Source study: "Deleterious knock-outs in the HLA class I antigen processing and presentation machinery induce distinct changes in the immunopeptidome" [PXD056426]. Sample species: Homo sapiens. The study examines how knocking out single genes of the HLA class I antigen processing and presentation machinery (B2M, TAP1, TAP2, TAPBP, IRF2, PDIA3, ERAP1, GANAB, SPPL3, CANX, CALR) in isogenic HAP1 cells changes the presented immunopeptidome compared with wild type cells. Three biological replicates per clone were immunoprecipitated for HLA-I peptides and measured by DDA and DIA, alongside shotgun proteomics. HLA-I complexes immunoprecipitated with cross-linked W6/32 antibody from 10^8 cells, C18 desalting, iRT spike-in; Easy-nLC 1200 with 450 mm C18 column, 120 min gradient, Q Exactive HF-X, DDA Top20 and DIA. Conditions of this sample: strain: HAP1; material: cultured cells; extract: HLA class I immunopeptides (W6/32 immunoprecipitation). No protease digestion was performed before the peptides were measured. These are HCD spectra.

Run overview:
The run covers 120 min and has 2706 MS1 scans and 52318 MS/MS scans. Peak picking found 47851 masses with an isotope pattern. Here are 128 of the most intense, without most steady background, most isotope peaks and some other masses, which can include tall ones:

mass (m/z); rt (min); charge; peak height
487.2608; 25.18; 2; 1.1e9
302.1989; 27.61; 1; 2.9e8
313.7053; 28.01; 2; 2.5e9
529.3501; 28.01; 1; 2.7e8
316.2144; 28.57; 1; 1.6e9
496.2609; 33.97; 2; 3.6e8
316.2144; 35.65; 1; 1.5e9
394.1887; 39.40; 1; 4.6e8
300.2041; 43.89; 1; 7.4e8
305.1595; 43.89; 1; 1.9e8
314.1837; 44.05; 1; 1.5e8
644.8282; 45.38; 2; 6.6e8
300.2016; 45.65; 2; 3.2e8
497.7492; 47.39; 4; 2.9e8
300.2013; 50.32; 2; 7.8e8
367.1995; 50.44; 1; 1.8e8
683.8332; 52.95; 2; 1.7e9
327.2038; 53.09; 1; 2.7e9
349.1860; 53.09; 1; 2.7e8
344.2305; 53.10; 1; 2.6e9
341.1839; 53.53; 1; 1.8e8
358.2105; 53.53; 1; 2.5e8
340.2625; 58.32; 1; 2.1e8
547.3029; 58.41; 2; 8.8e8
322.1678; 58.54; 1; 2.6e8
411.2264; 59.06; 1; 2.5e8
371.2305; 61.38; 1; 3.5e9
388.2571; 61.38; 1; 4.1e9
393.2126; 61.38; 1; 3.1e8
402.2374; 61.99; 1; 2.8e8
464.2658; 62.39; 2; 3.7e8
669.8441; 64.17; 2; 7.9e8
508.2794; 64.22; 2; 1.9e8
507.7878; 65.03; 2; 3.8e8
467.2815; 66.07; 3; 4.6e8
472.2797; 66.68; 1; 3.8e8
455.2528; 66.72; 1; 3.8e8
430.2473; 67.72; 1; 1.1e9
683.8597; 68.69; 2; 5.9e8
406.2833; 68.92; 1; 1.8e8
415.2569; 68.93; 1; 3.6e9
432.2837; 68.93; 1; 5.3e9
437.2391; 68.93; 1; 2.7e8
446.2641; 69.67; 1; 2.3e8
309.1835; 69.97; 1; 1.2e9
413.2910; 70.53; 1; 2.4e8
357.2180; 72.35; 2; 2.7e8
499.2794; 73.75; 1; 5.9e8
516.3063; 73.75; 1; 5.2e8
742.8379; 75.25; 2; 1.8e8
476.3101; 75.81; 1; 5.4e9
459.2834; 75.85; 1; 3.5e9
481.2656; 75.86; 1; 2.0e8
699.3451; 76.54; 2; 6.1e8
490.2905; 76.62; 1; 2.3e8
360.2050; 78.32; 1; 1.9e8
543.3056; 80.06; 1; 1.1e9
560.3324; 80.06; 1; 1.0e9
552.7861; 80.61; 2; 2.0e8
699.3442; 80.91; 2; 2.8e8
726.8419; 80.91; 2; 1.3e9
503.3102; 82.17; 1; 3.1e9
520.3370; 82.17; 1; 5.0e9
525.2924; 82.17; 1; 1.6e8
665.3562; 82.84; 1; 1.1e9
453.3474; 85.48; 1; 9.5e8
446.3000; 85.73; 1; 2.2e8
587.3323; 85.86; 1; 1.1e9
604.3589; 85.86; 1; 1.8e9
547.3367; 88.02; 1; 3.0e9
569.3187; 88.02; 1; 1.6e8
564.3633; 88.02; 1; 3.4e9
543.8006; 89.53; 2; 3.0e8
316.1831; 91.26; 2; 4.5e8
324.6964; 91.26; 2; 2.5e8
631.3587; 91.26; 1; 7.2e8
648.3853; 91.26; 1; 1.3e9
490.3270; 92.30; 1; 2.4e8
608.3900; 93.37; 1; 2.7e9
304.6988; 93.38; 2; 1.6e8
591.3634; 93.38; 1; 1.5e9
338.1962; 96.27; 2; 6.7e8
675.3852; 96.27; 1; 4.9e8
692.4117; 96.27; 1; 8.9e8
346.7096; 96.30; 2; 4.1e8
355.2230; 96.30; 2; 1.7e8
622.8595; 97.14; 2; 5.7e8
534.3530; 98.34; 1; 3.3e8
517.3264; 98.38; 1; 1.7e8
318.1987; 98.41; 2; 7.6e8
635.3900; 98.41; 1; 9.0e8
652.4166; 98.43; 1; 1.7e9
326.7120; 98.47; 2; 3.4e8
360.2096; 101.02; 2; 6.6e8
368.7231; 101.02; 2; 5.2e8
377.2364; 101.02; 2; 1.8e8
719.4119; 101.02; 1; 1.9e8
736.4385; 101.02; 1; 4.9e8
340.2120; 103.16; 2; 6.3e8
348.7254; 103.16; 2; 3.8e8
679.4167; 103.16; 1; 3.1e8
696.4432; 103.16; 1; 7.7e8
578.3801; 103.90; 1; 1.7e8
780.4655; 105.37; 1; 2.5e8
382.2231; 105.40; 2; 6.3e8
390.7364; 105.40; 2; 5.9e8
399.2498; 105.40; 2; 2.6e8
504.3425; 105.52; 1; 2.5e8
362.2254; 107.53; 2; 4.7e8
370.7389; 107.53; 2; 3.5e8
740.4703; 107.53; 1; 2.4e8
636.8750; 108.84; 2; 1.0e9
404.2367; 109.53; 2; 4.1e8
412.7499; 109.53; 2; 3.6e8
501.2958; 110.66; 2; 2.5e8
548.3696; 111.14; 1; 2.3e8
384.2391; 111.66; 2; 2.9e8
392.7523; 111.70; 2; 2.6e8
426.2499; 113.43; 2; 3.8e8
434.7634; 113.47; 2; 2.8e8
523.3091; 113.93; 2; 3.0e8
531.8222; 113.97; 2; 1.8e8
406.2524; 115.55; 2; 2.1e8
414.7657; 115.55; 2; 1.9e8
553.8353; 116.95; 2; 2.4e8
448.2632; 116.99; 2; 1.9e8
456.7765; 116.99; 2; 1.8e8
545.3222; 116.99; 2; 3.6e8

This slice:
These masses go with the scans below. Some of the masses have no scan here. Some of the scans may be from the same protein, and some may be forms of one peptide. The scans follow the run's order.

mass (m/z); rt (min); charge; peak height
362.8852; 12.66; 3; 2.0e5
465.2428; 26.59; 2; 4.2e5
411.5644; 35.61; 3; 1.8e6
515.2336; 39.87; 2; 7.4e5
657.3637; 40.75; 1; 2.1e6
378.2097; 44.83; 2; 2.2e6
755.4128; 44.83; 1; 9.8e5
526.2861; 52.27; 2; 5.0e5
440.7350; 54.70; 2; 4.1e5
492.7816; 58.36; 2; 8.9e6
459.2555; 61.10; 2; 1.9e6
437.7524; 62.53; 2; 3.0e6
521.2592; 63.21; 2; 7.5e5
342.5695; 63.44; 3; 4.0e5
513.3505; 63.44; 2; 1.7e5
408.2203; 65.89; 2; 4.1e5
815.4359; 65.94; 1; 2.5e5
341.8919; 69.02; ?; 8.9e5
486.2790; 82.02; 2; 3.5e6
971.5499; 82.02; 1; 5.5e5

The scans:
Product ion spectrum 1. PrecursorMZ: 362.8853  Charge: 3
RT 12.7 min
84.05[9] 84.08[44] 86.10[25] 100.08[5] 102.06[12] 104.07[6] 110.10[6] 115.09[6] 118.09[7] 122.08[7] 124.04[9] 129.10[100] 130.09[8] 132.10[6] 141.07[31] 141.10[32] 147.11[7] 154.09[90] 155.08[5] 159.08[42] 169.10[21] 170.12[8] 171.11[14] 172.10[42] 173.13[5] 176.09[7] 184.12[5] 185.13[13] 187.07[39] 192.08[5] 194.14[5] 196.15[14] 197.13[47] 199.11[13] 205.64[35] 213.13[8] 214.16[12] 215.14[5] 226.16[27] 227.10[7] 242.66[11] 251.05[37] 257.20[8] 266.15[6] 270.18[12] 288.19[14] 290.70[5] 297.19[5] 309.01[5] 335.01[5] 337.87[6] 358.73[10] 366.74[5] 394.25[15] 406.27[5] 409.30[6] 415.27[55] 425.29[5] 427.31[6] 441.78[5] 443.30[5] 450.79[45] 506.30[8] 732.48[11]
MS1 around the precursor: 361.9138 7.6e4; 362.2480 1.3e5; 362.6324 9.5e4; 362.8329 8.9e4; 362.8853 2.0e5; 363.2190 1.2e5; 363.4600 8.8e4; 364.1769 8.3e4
Rank 1: GEAPTKRKSL - good, 90%
Explained peaks: 84.05 imm E-H2O | 84.08 imm K-NH3 | 86.10 imm L/I | 102.06 imm E | 132.10 y1 | 159.08 a2 | 187.07 b2 | 366.74 y6^2 | 406.27 y7-H2O^2 | 415.27 y7^2 | 441.78 y8-H2O^2 | 450.79 y8^2 | 506.30 y9-H2O^2 | 732.48 y6

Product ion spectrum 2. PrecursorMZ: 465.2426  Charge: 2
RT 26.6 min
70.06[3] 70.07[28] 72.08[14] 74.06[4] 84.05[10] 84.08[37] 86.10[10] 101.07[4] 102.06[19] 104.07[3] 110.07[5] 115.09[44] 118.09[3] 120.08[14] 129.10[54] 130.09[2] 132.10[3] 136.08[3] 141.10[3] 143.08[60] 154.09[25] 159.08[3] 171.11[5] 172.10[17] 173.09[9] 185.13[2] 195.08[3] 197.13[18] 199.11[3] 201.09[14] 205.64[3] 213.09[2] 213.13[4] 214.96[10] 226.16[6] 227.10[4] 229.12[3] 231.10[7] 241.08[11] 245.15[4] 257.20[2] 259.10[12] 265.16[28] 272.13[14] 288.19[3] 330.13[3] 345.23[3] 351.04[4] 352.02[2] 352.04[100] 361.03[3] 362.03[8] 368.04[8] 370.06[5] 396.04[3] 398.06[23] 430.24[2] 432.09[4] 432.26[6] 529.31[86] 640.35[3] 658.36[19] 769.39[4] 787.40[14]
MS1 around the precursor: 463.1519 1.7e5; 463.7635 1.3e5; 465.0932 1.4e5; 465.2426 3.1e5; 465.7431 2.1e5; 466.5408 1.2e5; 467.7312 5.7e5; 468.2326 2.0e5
Rank 1: AAEEPSRAV - firm, 99%
Explained peaks: 70.06 imm P | 72.08 imm V | 84.05 imm E-H2O | 102.06 imm E | 115.09 a2 | 118.09 y1 | 143.08 b2 | 171.11 y2-H2O | 265.16 y5^2 | 272.13 b3 | 330.13 internal AEE | 345.23 y3 | 432.26 y4 | 529.31 y5 | 640.35 y6-H2O | 658.36 y6 | 769.39 y7-H2O | 787.40 y7

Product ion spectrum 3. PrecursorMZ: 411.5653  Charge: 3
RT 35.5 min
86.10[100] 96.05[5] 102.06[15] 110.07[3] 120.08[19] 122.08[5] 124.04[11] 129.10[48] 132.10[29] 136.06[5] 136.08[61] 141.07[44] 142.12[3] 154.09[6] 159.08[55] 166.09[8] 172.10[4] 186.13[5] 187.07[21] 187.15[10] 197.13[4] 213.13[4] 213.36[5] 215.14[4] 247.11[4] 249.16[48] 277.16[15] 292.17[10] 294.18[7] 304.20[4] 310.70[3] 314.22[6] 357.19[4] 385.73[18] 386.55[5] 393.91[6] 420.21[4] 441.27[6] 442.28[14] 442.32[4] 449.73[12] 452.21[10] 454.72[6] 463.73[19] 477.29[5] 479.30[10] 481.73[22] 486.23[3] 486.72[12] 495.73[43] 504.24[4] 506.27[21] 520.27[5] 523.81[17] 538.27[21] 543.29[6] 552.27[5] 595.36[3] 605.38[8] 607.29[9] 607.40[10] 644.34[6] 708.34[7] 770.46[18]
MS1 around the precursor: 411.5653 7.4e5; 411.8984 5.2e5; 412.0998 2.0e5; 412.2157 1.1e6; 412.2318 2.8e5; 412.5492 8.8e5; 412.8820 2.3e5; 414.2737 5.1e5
Rank 1: GEYIYKGKKF - firm, 99%
Explained peaks: 86.10 imm L/I | 102.06 imm E | 120.08 imm F | 136.08 imm Y | 159.08 a2 | 166.09 y1 | 186.13 internal KG | 187.07 b2 | 277.16 y2-NH3 | 292.17 internal YK | 294.18 y2 | 304.20 y5^2 | 314.22 internal KGK | 385.73 y6^2 | 442.28 y7^2 | 442.32 internal KGKK | 477.29 internal YKGK | 479.30 y4 | 523.81 y8^2 | 607.40 y5 | 770.46 y6

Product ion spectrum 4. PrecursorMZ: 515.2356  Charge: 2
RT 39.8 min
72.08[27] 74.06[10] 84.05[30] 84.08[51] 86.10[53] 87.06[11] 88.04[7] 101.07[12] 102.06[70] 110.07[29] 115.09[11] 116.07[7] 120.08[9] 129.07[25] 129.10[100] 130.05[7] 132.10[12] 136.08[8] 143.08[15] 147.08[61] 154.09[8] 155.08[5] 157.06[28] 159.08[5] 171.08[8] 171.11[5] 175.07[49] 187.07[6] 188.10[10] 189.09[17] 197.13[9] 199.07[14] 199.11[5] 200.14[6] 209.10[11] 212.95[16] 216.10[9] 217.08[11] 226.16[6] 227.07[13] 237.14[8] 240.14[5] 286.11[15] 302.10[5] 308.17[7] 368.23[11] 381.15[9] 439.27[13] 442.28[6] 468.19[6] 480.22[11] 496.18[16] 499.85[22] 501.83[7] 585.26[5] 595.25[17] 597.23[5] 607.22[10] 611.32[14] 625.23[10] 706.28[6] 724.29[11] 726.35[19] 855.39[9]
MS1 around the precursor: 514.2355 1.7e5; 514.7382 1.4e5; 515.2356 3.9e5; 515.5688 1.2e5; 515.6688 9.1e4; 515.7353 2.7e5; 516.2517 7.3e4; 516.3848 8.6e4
Rank 1: SSEDGDAHVL - firm, 99%
Explained peaks: 72.08 imm V | 84.05 imm E-H2O | 86.10 imm L/I | 88.04 imm D | 102.06 imm E | 110.07 imm H | 132.10 y1 | 147.08 a2 | 157.06 b2-H2O | 175.07 b2 | 286.11 b3-H2O | 302.10 internal EDG | 308.17 internal AHV | 368.23 y3 | 381.15 internal GDAH | 439.27 y4 | 611.32 y6 | 726.35 y7 | 855.39 y8

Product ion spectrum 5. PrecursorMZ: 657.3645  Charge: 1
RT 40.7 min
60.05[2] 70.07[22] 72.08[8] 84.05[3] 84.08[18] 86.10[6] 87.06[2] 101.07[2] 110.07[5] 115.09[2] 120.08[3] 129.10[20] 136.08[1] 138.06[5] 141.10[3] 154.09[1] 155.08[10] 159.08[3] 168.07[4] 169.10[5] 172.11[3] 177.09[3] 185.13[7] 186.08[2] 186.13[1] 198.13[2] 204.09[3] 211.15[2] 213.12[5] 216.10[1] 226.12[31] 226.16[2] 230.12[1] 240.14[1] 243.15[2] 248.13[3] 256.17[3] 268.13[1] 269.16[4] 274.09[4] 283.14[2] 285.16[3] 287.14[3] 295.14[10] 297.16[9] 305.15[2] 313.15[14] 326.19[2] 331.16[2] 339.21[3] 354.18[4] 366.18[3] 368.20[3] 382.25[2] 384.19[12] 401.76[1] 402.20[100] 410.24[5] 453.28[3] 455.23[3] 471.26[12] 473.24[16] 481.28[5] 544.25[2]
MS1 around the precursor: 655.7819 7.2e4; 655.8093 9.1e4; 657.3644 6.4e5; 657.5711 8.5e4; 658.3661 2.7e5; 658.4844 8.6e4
Rank 1: LAAPGASA - good, 95%
Explained peaks: 60.05 imm S | 70.07 imm P | 86.10 imm L/I | 141.10 internal AP-CO | 155.08 internal PG | 159.08 y2-H2O | 169.10 internal AP | 177.09 y2 | 185.13 b2 | 216.10 internal GAS | 226.12 internal APG | 230.12 y3-H2O | 240.14 internal AAP | 248.13 y3 | 256.17 b3 | 287.14 y4-H2O | 297.16 internal AAPG | 305.15 y4 | 313.15 internal PGAS | 382.25 a5 | 384.19 y5-H2O | 402.20 y5 | 410.24 b5 | 453.28 a6 | 455.23 y6-H2O | 473.24 y6 | 481.28 b6

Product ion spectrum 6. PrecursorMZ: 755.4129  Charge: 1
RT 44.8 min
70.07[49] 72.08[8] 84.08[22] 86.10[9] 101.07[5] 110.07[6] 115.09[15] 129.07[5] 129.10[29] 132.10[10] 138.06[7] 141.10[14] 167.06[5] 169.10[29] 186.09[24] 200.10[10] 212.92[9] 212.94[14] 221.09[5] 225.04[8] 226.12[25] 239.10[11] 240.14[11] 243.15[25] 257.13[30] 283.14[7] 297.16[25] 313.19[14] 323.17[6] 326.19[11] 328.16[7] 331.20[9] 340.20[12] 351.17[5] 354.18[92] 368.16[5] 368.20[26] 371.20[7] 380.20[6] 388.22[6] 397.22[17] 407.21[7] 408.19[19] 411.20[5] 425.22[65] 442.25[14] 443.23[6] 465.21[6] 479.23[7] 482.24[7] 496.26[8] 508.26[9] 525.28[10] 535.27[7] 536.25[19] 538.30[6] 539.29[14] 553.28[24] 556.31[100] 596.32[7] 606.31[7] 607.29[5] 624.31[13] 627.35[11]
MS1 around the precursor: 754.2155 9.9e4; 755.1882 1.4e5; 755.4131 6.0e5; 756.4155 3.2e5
Rank 1: AGAPAGQAL - good, 85% or QAPQQAL - speculative, 10%
Explained peaks (first sequence): 70.07 imm P | 86.10 imm L/I | 101.07 a2 | 129.07 b2 | 132.10 y1 | 141.10 internal AP-CO | 169.10 internal AP | 186.09 internal GQ | 200.10 b3 | 226.12 internal GAP | 240.14 internal APA | 257.13 internal AGQ | 297.16 b4 | 313.19 y3-H2O | 328.16 internal AGQA | 331.20 y3 | 340.20 a5 | 354.18 internal PAGQ | 368.20 b5 | 371.20 y4-NH3 | 388.22 y4 | 397.22 a6 | 407.21 b6-H2O | 425.22 b6 | 525.28 a7 | 535.27 b7-H2O | 536.25 b7-NH3 | 539.29 y6-NH3 | 553.28 b7 | 556.31 y6 | 596.32 a8 | 606.31 b8-H2O | 607.29 b8-NH3 | 624.31 b8 | 627.35 y7

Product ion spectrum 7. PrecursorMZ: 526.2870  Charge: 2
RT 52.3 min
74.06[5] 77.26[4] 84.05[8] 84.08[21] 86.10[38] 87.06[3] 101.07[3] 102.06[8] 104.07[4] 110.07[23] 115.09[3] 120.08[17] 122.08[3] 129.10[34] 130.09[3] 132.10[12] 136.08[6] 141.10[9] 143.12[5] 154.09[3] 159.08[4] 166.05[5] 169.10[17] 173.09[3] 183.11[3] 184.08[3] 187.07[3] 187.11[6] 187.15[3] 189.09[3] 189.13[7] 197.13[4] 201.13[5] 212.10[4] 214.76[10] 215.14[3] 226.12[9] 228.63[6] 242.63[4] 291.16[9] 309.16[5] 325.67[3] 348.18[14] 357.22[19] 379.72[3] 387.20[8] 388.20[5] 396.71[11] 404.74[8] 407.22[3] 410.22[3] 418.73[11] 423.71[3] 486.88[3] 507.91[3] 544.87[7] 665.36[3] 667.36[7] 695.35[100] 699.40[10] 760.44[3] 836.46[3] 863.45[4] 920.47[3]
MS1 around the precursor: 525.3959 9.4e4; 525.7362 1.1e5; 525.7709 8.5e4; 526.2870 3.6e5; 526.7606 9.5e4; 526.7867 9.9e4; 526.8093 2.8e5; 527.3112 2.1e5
Rank 1: RETPPNPAGL - firm, 99%
Explained peaks: 74.06 imm T | 84.05 imm E-H2O | 86.10 imm L/I | 87.06 imm N | 102.06 imm E | 132.10 y1 | 141.10 internal PA-CO | 169.10 internal PA | 189.13 y2 | 212.10 internal PN | 226.12 internal PAG | 291.16 b5^2 | 309.16 internal PPN | 348.18 b6^2 | 357.22 y4 | 387.20 b3 | 388.20 b7-NH3^2 | 396.71 b7^2 | 423.71 b8-NH3^2 | 665.36 y7 | 667.36 a6 | 695.35 b6 | 863.45 b8 | 920.47 b9

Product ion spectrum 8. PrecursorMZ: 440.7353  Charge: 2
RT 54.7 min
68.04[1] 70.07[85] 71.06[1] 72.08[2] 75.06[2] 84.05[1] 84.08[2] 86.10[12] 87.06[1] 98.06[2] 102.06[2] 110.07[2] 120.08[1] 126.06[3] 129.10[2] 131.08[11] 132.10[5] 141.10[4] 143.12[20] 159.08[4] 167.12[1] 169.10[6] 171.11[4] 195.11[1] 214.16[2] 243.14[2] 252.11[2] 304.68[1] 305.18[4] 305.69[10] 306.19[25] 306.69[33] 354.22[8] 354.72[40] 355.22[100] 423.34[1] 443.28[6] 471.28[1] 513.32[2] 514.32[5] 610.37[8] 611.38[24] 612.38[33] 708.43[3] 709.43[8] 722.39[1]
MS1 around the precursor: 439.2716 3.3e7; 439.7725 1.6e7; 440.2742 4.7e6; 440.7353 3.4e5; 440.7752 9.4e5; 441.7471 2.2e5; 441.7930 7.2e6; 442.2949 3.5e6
Rank 1: none found

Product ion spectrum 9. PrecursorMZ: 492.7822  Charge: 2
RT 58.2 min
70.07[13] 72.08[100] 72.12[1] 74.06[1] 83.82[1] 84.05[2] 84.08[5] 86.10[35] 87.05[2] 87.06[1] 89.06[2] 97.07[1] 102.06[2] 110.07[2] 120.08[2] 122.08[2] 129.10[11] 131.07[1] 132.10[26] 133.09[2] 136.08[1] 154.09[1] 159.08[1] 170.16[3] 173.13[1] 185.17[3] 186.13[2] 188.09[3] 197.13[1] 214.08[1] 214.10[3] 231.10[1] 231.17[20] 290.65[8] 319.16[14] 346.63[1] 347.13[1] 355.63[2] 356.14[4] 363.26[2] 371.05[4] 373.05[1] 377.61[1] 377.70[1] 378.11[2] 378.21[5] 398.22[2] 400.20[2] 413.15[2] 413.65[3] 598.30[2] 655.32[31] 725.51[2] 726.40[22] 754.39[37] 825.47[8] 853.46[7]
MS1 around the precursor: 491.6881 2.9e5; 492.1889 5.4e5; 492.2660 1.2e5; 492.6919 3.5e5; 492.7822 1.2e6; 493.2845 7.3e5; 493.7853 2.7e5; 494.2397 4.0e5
Rank 1: RENPTGVVL - firm, 98%
Explained peaks: 70.07 imm P | 72.08 imm V | 74.06 imm T | 84.05 imm E-H2O | 86.10 imm L/I | 87.06 imm N | 102.06 imm E | 132.10 y1 | 159.08 internal TG | 231.17 y2 | 290.65 b5-H2O^2 | 319.16 b6-H2O^2 | 377.70 b7^2 | 400.20 b3 | 598.30 b5 | 655.32 b6 | 726.40 a7 | 754.39 b7 | 825.47 a8 | 853.46 b8

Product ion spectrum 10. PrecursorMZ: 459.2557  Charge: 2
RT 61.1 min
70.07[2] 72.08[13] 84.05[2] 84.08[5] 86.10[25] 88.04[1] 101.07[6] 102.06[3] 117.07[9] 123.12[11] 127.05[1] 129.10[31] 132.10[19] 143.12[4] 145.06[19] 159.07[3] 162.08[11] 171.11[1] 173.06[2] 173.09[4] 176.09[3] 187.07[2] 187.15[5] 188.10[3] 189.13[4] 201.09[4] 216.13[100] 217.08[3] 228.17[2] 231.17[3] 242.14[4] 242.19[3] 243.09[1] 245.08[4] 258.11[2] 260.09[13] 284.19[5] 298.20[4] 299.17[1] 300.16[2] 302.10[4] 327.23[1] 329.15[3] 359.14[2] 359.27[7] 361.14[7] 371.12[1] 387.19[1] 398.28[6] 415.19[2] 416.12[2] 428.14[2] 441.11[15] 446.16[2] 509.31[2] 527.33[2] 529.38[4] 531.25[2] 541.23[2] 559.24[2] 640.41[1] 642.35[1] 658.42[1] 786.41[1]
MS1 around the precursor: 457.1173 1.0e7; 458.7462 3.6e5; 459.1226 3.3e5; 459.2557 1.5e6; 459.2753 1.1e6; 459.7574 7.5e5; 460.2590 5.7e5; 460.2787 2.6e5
Rank 1: SGDEGIKVL - firm, 99%
Explained peaks: 72.08 imm V | 84.05 imm E-H2O | 84.08 imm K-NH3 | 86.10 imm L/I | 88.04 imm D | 102.06 imm E | 117.07 a2 | 127.05 b2-H2O | 132.10 y1 | 145.06 b2 | 231.17 y2 | 260.09 b3 | 300.16 internal EGI | 302.10 internal GDE | 359.27 y3 | 371.12 b4-H2O | 398.28 internal GIKV | 415.19 internal DEGI | 428.14 b5-H2O | 446.16 b5 | 529.38 y5 | 531.25 a6 | 541.23 b6-H2O | 559.24 b6 | 640.41 y6-H2O | 658.42 y6 | 786.41 b8

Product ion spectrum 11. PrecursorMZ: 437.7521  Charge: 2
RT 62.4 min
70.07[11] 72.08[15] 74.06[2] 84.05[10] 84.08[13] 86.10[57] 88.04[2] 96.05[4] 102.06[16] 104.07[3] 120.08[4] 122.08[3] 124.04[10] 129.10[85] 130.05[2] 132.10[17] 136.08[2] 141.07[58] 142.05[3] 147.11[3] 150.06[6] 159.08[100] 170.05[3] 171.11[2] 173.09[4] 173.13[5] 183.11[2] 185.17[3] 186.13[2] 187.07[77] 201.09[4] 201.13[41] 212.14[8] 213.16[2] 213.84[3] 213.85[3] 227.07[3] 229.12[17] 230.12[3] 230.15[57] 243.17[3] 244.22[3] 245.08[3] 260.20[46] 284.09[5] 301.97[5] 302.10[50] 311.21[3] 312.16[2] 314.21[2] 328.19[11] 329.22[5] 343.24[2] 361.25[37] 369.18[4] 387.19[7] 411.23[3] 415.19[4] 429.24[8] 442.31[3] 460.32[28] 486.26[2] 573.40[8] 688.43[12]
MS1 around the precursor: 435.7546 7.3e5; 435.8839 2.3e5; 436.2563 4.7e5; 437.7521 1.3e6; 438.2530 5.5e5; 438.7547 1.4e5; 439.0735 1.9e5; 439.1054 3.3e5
Rank 1: GEDIVTKL - firm, 99%
Explained peaks: 72.08 imm V | 74.06 imm T | 84.05 imm E-H2O | 84.08 imm K-NH3 | 86.10 imm L/I | 88.04 imm D | 102.06 imm E | 132.10 y1 | 159.08 a2 | 173.13 internal VT-CO | 183.11 internal VT-H2O | 185.17 internal IV-CO | 187.07 b2 | 201.13 internal VT | 212.14 internal TK-H2O | 213.16 internal IV | 227.07 internal ED-H2O | 229.12 internal DI | 230.15 internal TK | 243.17 y2-NH3 | 245.08 internal ED | 260.20 y2 | 284.09 b3-H2O | 302.10 b3 | 311.21 internal VTK-H2O | 314.21 internal IVT | 328.19 internal DIV | 329.22 internal VTK | 343.24 y3-H2O | 361.25 y3 | 387.19 a4 | 415.19 b4 | 429.24 prec-NH3^2 | 442.31 y4-H2O | 460.32 y4 | 573.40 y5 | 688.43 y6

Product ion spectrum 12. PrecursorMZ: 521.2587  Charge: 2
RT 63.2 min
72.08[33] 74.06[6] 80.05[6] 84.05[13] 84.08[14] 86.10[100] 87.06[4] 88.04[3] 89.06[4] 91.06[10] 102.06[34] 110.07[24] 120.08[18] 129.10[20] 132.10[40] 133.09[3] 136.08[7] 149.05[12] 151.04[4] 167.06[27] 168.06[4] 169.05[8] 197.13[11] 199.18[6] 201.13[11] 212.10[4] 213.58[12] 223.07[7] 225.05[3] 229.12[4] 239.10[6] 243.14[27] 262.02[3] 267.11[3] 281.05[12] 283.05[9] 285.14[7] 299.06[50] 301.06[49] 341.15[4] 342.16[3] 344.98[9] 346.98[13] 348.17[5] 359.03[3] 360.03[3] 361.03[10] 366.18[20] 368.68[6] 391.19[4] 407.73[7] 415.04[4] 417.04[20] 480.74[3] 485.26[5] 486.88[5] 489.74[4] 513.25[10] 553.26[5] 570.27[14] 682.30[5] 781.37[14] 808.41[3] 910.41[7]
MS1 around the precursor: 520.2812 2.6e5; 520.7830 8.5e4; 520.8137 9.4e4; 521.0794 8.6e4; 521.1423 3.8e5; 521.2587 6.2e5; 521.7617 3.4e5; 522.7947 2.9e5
Rank 1: VEHFGPNEL - firm, 99%
Explained peaks: 72.08 imm V | 84.05 imm E-H2O | 86.10 imm L/I | 87.06 imm N | 102.06 imm E | 110.07 imm H | 120.08 imm F | 132.10 y1 | 201.13 a2 | 212.10 internal PN | 229.12 b2 | 243.14 y2-H2O | 267.11 internal EH | 285.14 internal HF | 341.15 internal PNE | 342.16 internal HFG | 348.17 b3-H2O | 366.18 b3 | 391.19 b7^2 | 485.26 a4 | 513.25 b4 | 570.27 b5 | 781.37 b7 | 910.41 b8

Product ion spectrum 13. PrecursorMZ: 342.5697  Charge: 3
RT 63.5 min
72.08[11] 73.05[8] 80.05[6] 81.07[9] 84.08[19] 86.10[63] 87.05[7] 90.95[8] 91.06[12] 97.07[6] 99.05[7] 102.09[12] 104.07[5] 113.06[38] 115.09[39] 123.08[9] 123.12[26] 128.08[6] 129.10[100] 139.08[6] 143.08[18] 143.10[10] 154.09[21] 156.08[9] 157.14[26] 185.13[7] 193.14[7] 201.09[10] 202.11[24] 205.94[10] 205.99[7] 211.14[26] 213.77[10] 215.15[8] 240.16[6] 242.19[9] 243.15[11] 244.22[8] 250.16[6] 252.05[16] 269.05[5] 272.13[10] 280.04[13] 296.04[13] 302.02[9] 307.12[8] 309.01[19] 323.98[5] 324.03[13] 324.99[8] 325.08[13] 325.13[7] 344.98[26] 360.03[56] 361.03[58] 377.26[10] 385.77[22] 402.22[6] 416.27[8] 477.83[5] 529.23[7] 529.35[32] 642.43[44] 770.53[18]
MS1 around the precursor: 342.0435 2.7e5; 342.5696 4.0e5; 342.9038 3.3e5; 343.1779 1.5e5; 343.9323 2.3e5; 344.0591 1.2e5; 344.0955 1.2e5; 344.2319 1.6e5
Rank 1: AAIKIIRQL - firm, 99%
Explained peaks: 84.08 imm K-NH3 | 86.10 imm L/I | 115.09 a2 | 143.08 b2 | 377.26 y6-NH3^2 | 385.77 y6^2 | 416.27 y3 | 477.83 y8^2 | 529.35 y4 | 642.43 y5 | 770.53 y6

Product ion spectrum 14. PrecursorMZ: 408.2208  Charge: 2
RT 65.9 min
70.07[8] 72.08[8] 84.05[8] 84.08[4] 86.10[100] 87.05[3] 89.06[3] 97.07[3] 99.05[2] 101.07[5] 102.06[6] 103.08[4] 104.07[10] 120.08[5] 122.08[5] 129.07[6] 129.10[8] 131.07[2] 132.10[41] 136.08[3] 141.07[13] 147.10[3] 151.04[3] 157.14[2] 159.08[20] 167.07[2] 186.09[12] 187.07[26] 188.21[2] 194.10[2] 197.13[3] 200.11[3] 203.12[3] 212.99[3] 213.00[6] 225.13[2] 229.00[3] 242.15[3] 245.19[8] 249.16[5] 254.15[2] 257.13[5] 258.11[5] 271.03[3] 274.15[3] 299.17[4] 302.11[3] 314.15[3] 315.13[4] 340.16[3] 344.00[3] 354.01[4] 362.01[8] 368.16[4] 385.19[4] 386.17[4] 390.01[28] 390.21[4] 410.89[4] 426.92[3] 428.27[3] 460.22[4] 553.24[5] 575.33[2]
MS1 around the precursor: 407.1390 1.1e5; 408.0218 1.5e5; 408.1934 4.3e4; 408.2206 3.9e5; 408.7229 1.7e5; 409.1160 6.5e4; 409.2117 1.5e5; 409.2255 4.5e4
Rank 1: GEAGAGQLL - firm, 99%
Explained peaks: 84.05 imm E-H2O | 86.10 imm L/I | 101.07 imm Q | 102.06 imm E | 129.07 internal AG | 132.10 y1 | 159.08 a2 | 186.09 internal GQ | 187.07 b2 | 200.11 internal AGA | 242.15 internal QL | 245.19 y2 | 257.13 internal AGQ | 258.11 b3 | 299.17 internal GQL | 314.15 internal GAGQ | 315.13 b4 | 368.16 b5-H2O | 386.17 b5 | 553.24 b7-H2O

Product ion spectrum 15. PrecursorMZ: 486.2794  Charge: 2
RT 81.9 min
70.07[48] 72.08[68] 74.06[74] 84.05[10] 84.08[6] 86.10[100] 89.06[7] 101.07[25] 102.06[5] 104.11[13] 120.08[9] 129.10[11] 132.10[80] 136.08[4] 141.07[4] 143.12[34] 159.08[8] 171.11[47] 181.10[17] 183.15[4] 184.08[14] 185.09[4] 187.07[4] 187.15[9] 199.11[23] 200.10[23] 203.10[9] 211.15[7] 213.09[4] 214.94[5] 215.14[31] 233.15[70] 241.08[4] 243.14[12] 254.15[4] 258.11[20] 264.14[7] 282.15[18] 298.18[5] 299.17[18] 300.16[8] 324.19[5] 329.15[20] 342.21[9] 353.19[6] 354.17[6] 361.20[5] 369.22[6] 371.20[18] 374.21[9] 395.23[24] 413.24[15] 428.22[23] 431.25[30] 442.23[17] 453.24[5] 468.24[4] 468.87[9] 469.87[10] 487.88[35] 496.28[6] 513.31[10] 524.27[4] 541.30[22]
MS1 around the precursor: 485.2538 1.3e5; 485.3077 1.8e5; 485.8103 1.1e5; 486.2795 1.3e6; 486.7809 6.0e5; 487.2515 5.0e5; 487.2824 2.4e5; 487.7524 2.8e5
Rank 1: VAQELPTTL - firm, 99%
Explained peaks: 70.07 imm P | 72.08 imm V | 74.06 imm T | 84.05 imm E-H2O | 86.10 imm L/I | 101.07 imm Q | 102.06 imm E | 132.10 y1 | 143.12 a2 | 171.11 b2 | 181.10 internal PT-H2O | 183.15 internal LP-CO | 185.09 internal TT-H2O | 199.11 internal PT | 200.10 internal AQ | 203.10 internal TT | 211.15 internal LP | 215.14 y2-H2O | 233.15 y2 | 243.14 internal EL | 258.11 internal QE | 282.15 b3-NH3 | 299.17 b3 | 300.16 internal PTT | 329.15 internal AQE | 353.19 internal QEL-H2O | 371.20 internal QEL | 413.24 y4-H2O | 428.22 b4 | 431.25 y4 | 442.23 internal AQEL | 513.31 a5 | 524.27 b5-NH3 | 541.30 b5

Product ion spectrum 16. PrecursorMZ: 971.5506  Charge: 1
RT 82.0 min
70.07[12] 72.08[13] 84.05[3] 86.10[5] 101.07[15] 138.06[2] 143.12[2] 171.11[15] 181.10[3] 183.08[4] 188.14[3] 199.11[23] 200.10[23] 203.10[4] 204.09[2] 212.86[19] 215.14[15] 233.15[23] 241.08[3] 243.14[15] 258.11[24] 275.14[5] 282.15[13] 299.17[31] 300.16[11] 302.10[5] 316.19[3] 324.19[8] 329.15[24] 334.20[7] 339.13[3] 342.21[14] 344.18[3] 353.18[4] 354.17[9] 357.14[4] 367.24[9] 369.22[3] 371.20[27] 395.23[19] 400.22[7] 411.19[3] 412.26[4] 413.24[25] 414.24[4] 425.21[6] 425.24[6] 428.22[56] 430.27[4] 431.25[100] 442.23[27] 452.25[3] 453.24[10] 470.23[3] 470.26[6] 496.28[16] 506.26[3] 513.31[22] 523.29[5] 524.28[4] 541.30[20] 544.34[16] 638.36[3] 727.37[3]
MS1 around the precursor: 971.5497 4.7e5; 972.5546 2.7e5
Same neutral mass as scan 15, in a different charge state and at about the same time. The peaks in common include scan 15's b2, b3, b4, b5, y2 and y4.
Rank 1: VAQELPTTL - firm, 99%
Explained peaks: 70.07 imm P | 72.08 imm V | 84.05 imm E-H2O | 86.10 imm L/I | 101.07 imm Q | 143.12 a2 | 171.11 b2 | 181.10 internal PT-H2O | 199.11 internal PT | 200.10 internal AQ | 203.10 internal TT | 215.14 y2-H2O | 233.15 y2 | 243.14 internal EL | 258.11 internal QE | 282.15 internal PTT-H2O | 299.17 b3 | 300.16 internal PTT | 316.19 y3-H2O | 329.15 internal AQE | 334.20 y3 | 353.18 internal QEL-H2O | 371.20 internal QEL | 400.22 a4 | 411.19 b4-NH3 | 413.24 y4-H2O | 414.24 y4-H2O+i | 428.22 b4 | 431.25 y4 | 442.23 internal AQEL | 513.31 a5 | 523.29 b5-H2O | 524.28 b5-NH3 | 541.30 b5 | 544.34 y5 | 638.36 b6

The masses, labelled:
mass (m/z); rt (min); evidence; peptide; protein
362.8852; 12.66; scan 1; GEAPTKRKSL; MKI67
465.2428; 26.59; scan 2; AAEEPSRAV; MAP1B
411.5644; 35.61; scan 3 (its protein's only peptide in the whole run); GEYIYKGKKF; YJU2 (rests on one peptide)
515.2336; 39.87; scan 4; SSEDGDAHVL; PELP1
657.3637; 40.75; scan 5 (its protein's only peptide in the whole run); LAAPGASA; CACNA2D2 (rests on one peptide)
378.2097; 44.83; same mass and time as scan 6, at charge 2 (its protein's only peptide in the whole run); AGAPAGQAL; XBP1 (rests on one peptide)
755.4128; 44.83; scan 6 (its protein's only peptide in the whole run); AGAPAGQAL; XBP1 (rests on one peptide)
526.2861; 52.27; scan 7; RETPPNPAGL; WIPI2
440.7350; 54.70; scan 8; unlabelled; -
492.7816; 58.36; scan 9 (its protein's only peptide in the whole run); RENPTGVVL; CNK3/IPCEF1 (or a close relative) (rests on one peptide)
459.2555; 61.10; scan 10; SGDEGIKVL; MKI67
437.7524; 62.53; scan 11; GEDIVTKL; BFAR
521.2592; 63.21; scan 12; VEHFGPNEL; TBRG4
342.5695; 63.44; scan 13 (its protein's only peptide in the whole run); AAIKIIRQL; TERF2IP (rests on one peptide)
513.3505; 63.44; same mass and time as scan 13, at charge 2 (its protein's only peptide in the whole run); AAIKIIRQL; TERF2IP (rests on one peptide)
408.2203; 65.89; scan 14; GEAGAGQLL; WIPI2
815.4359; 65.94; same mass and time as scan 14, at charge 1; GEAGAGQLL; WIPI2
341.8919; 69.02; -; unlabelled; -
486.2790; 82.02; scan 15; VAQELPTTL; SON
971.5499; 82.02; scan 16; VAQELPTTL; SON

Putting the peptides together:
- Scans 1 and 10: 2 peptides of Proliferation marker protein Ki-67 (MKI67, P46013). These scans cover residues 530-539 and 2638-2646 of its 3256 residues.
- Scans 7 and 14: 2 peptides of WD repeat domain phosphoinositide-interacting protein 2 (WIPI2, Q9Y4P8). These scans cover residues 8-16 and 152-161 of its 454 residues.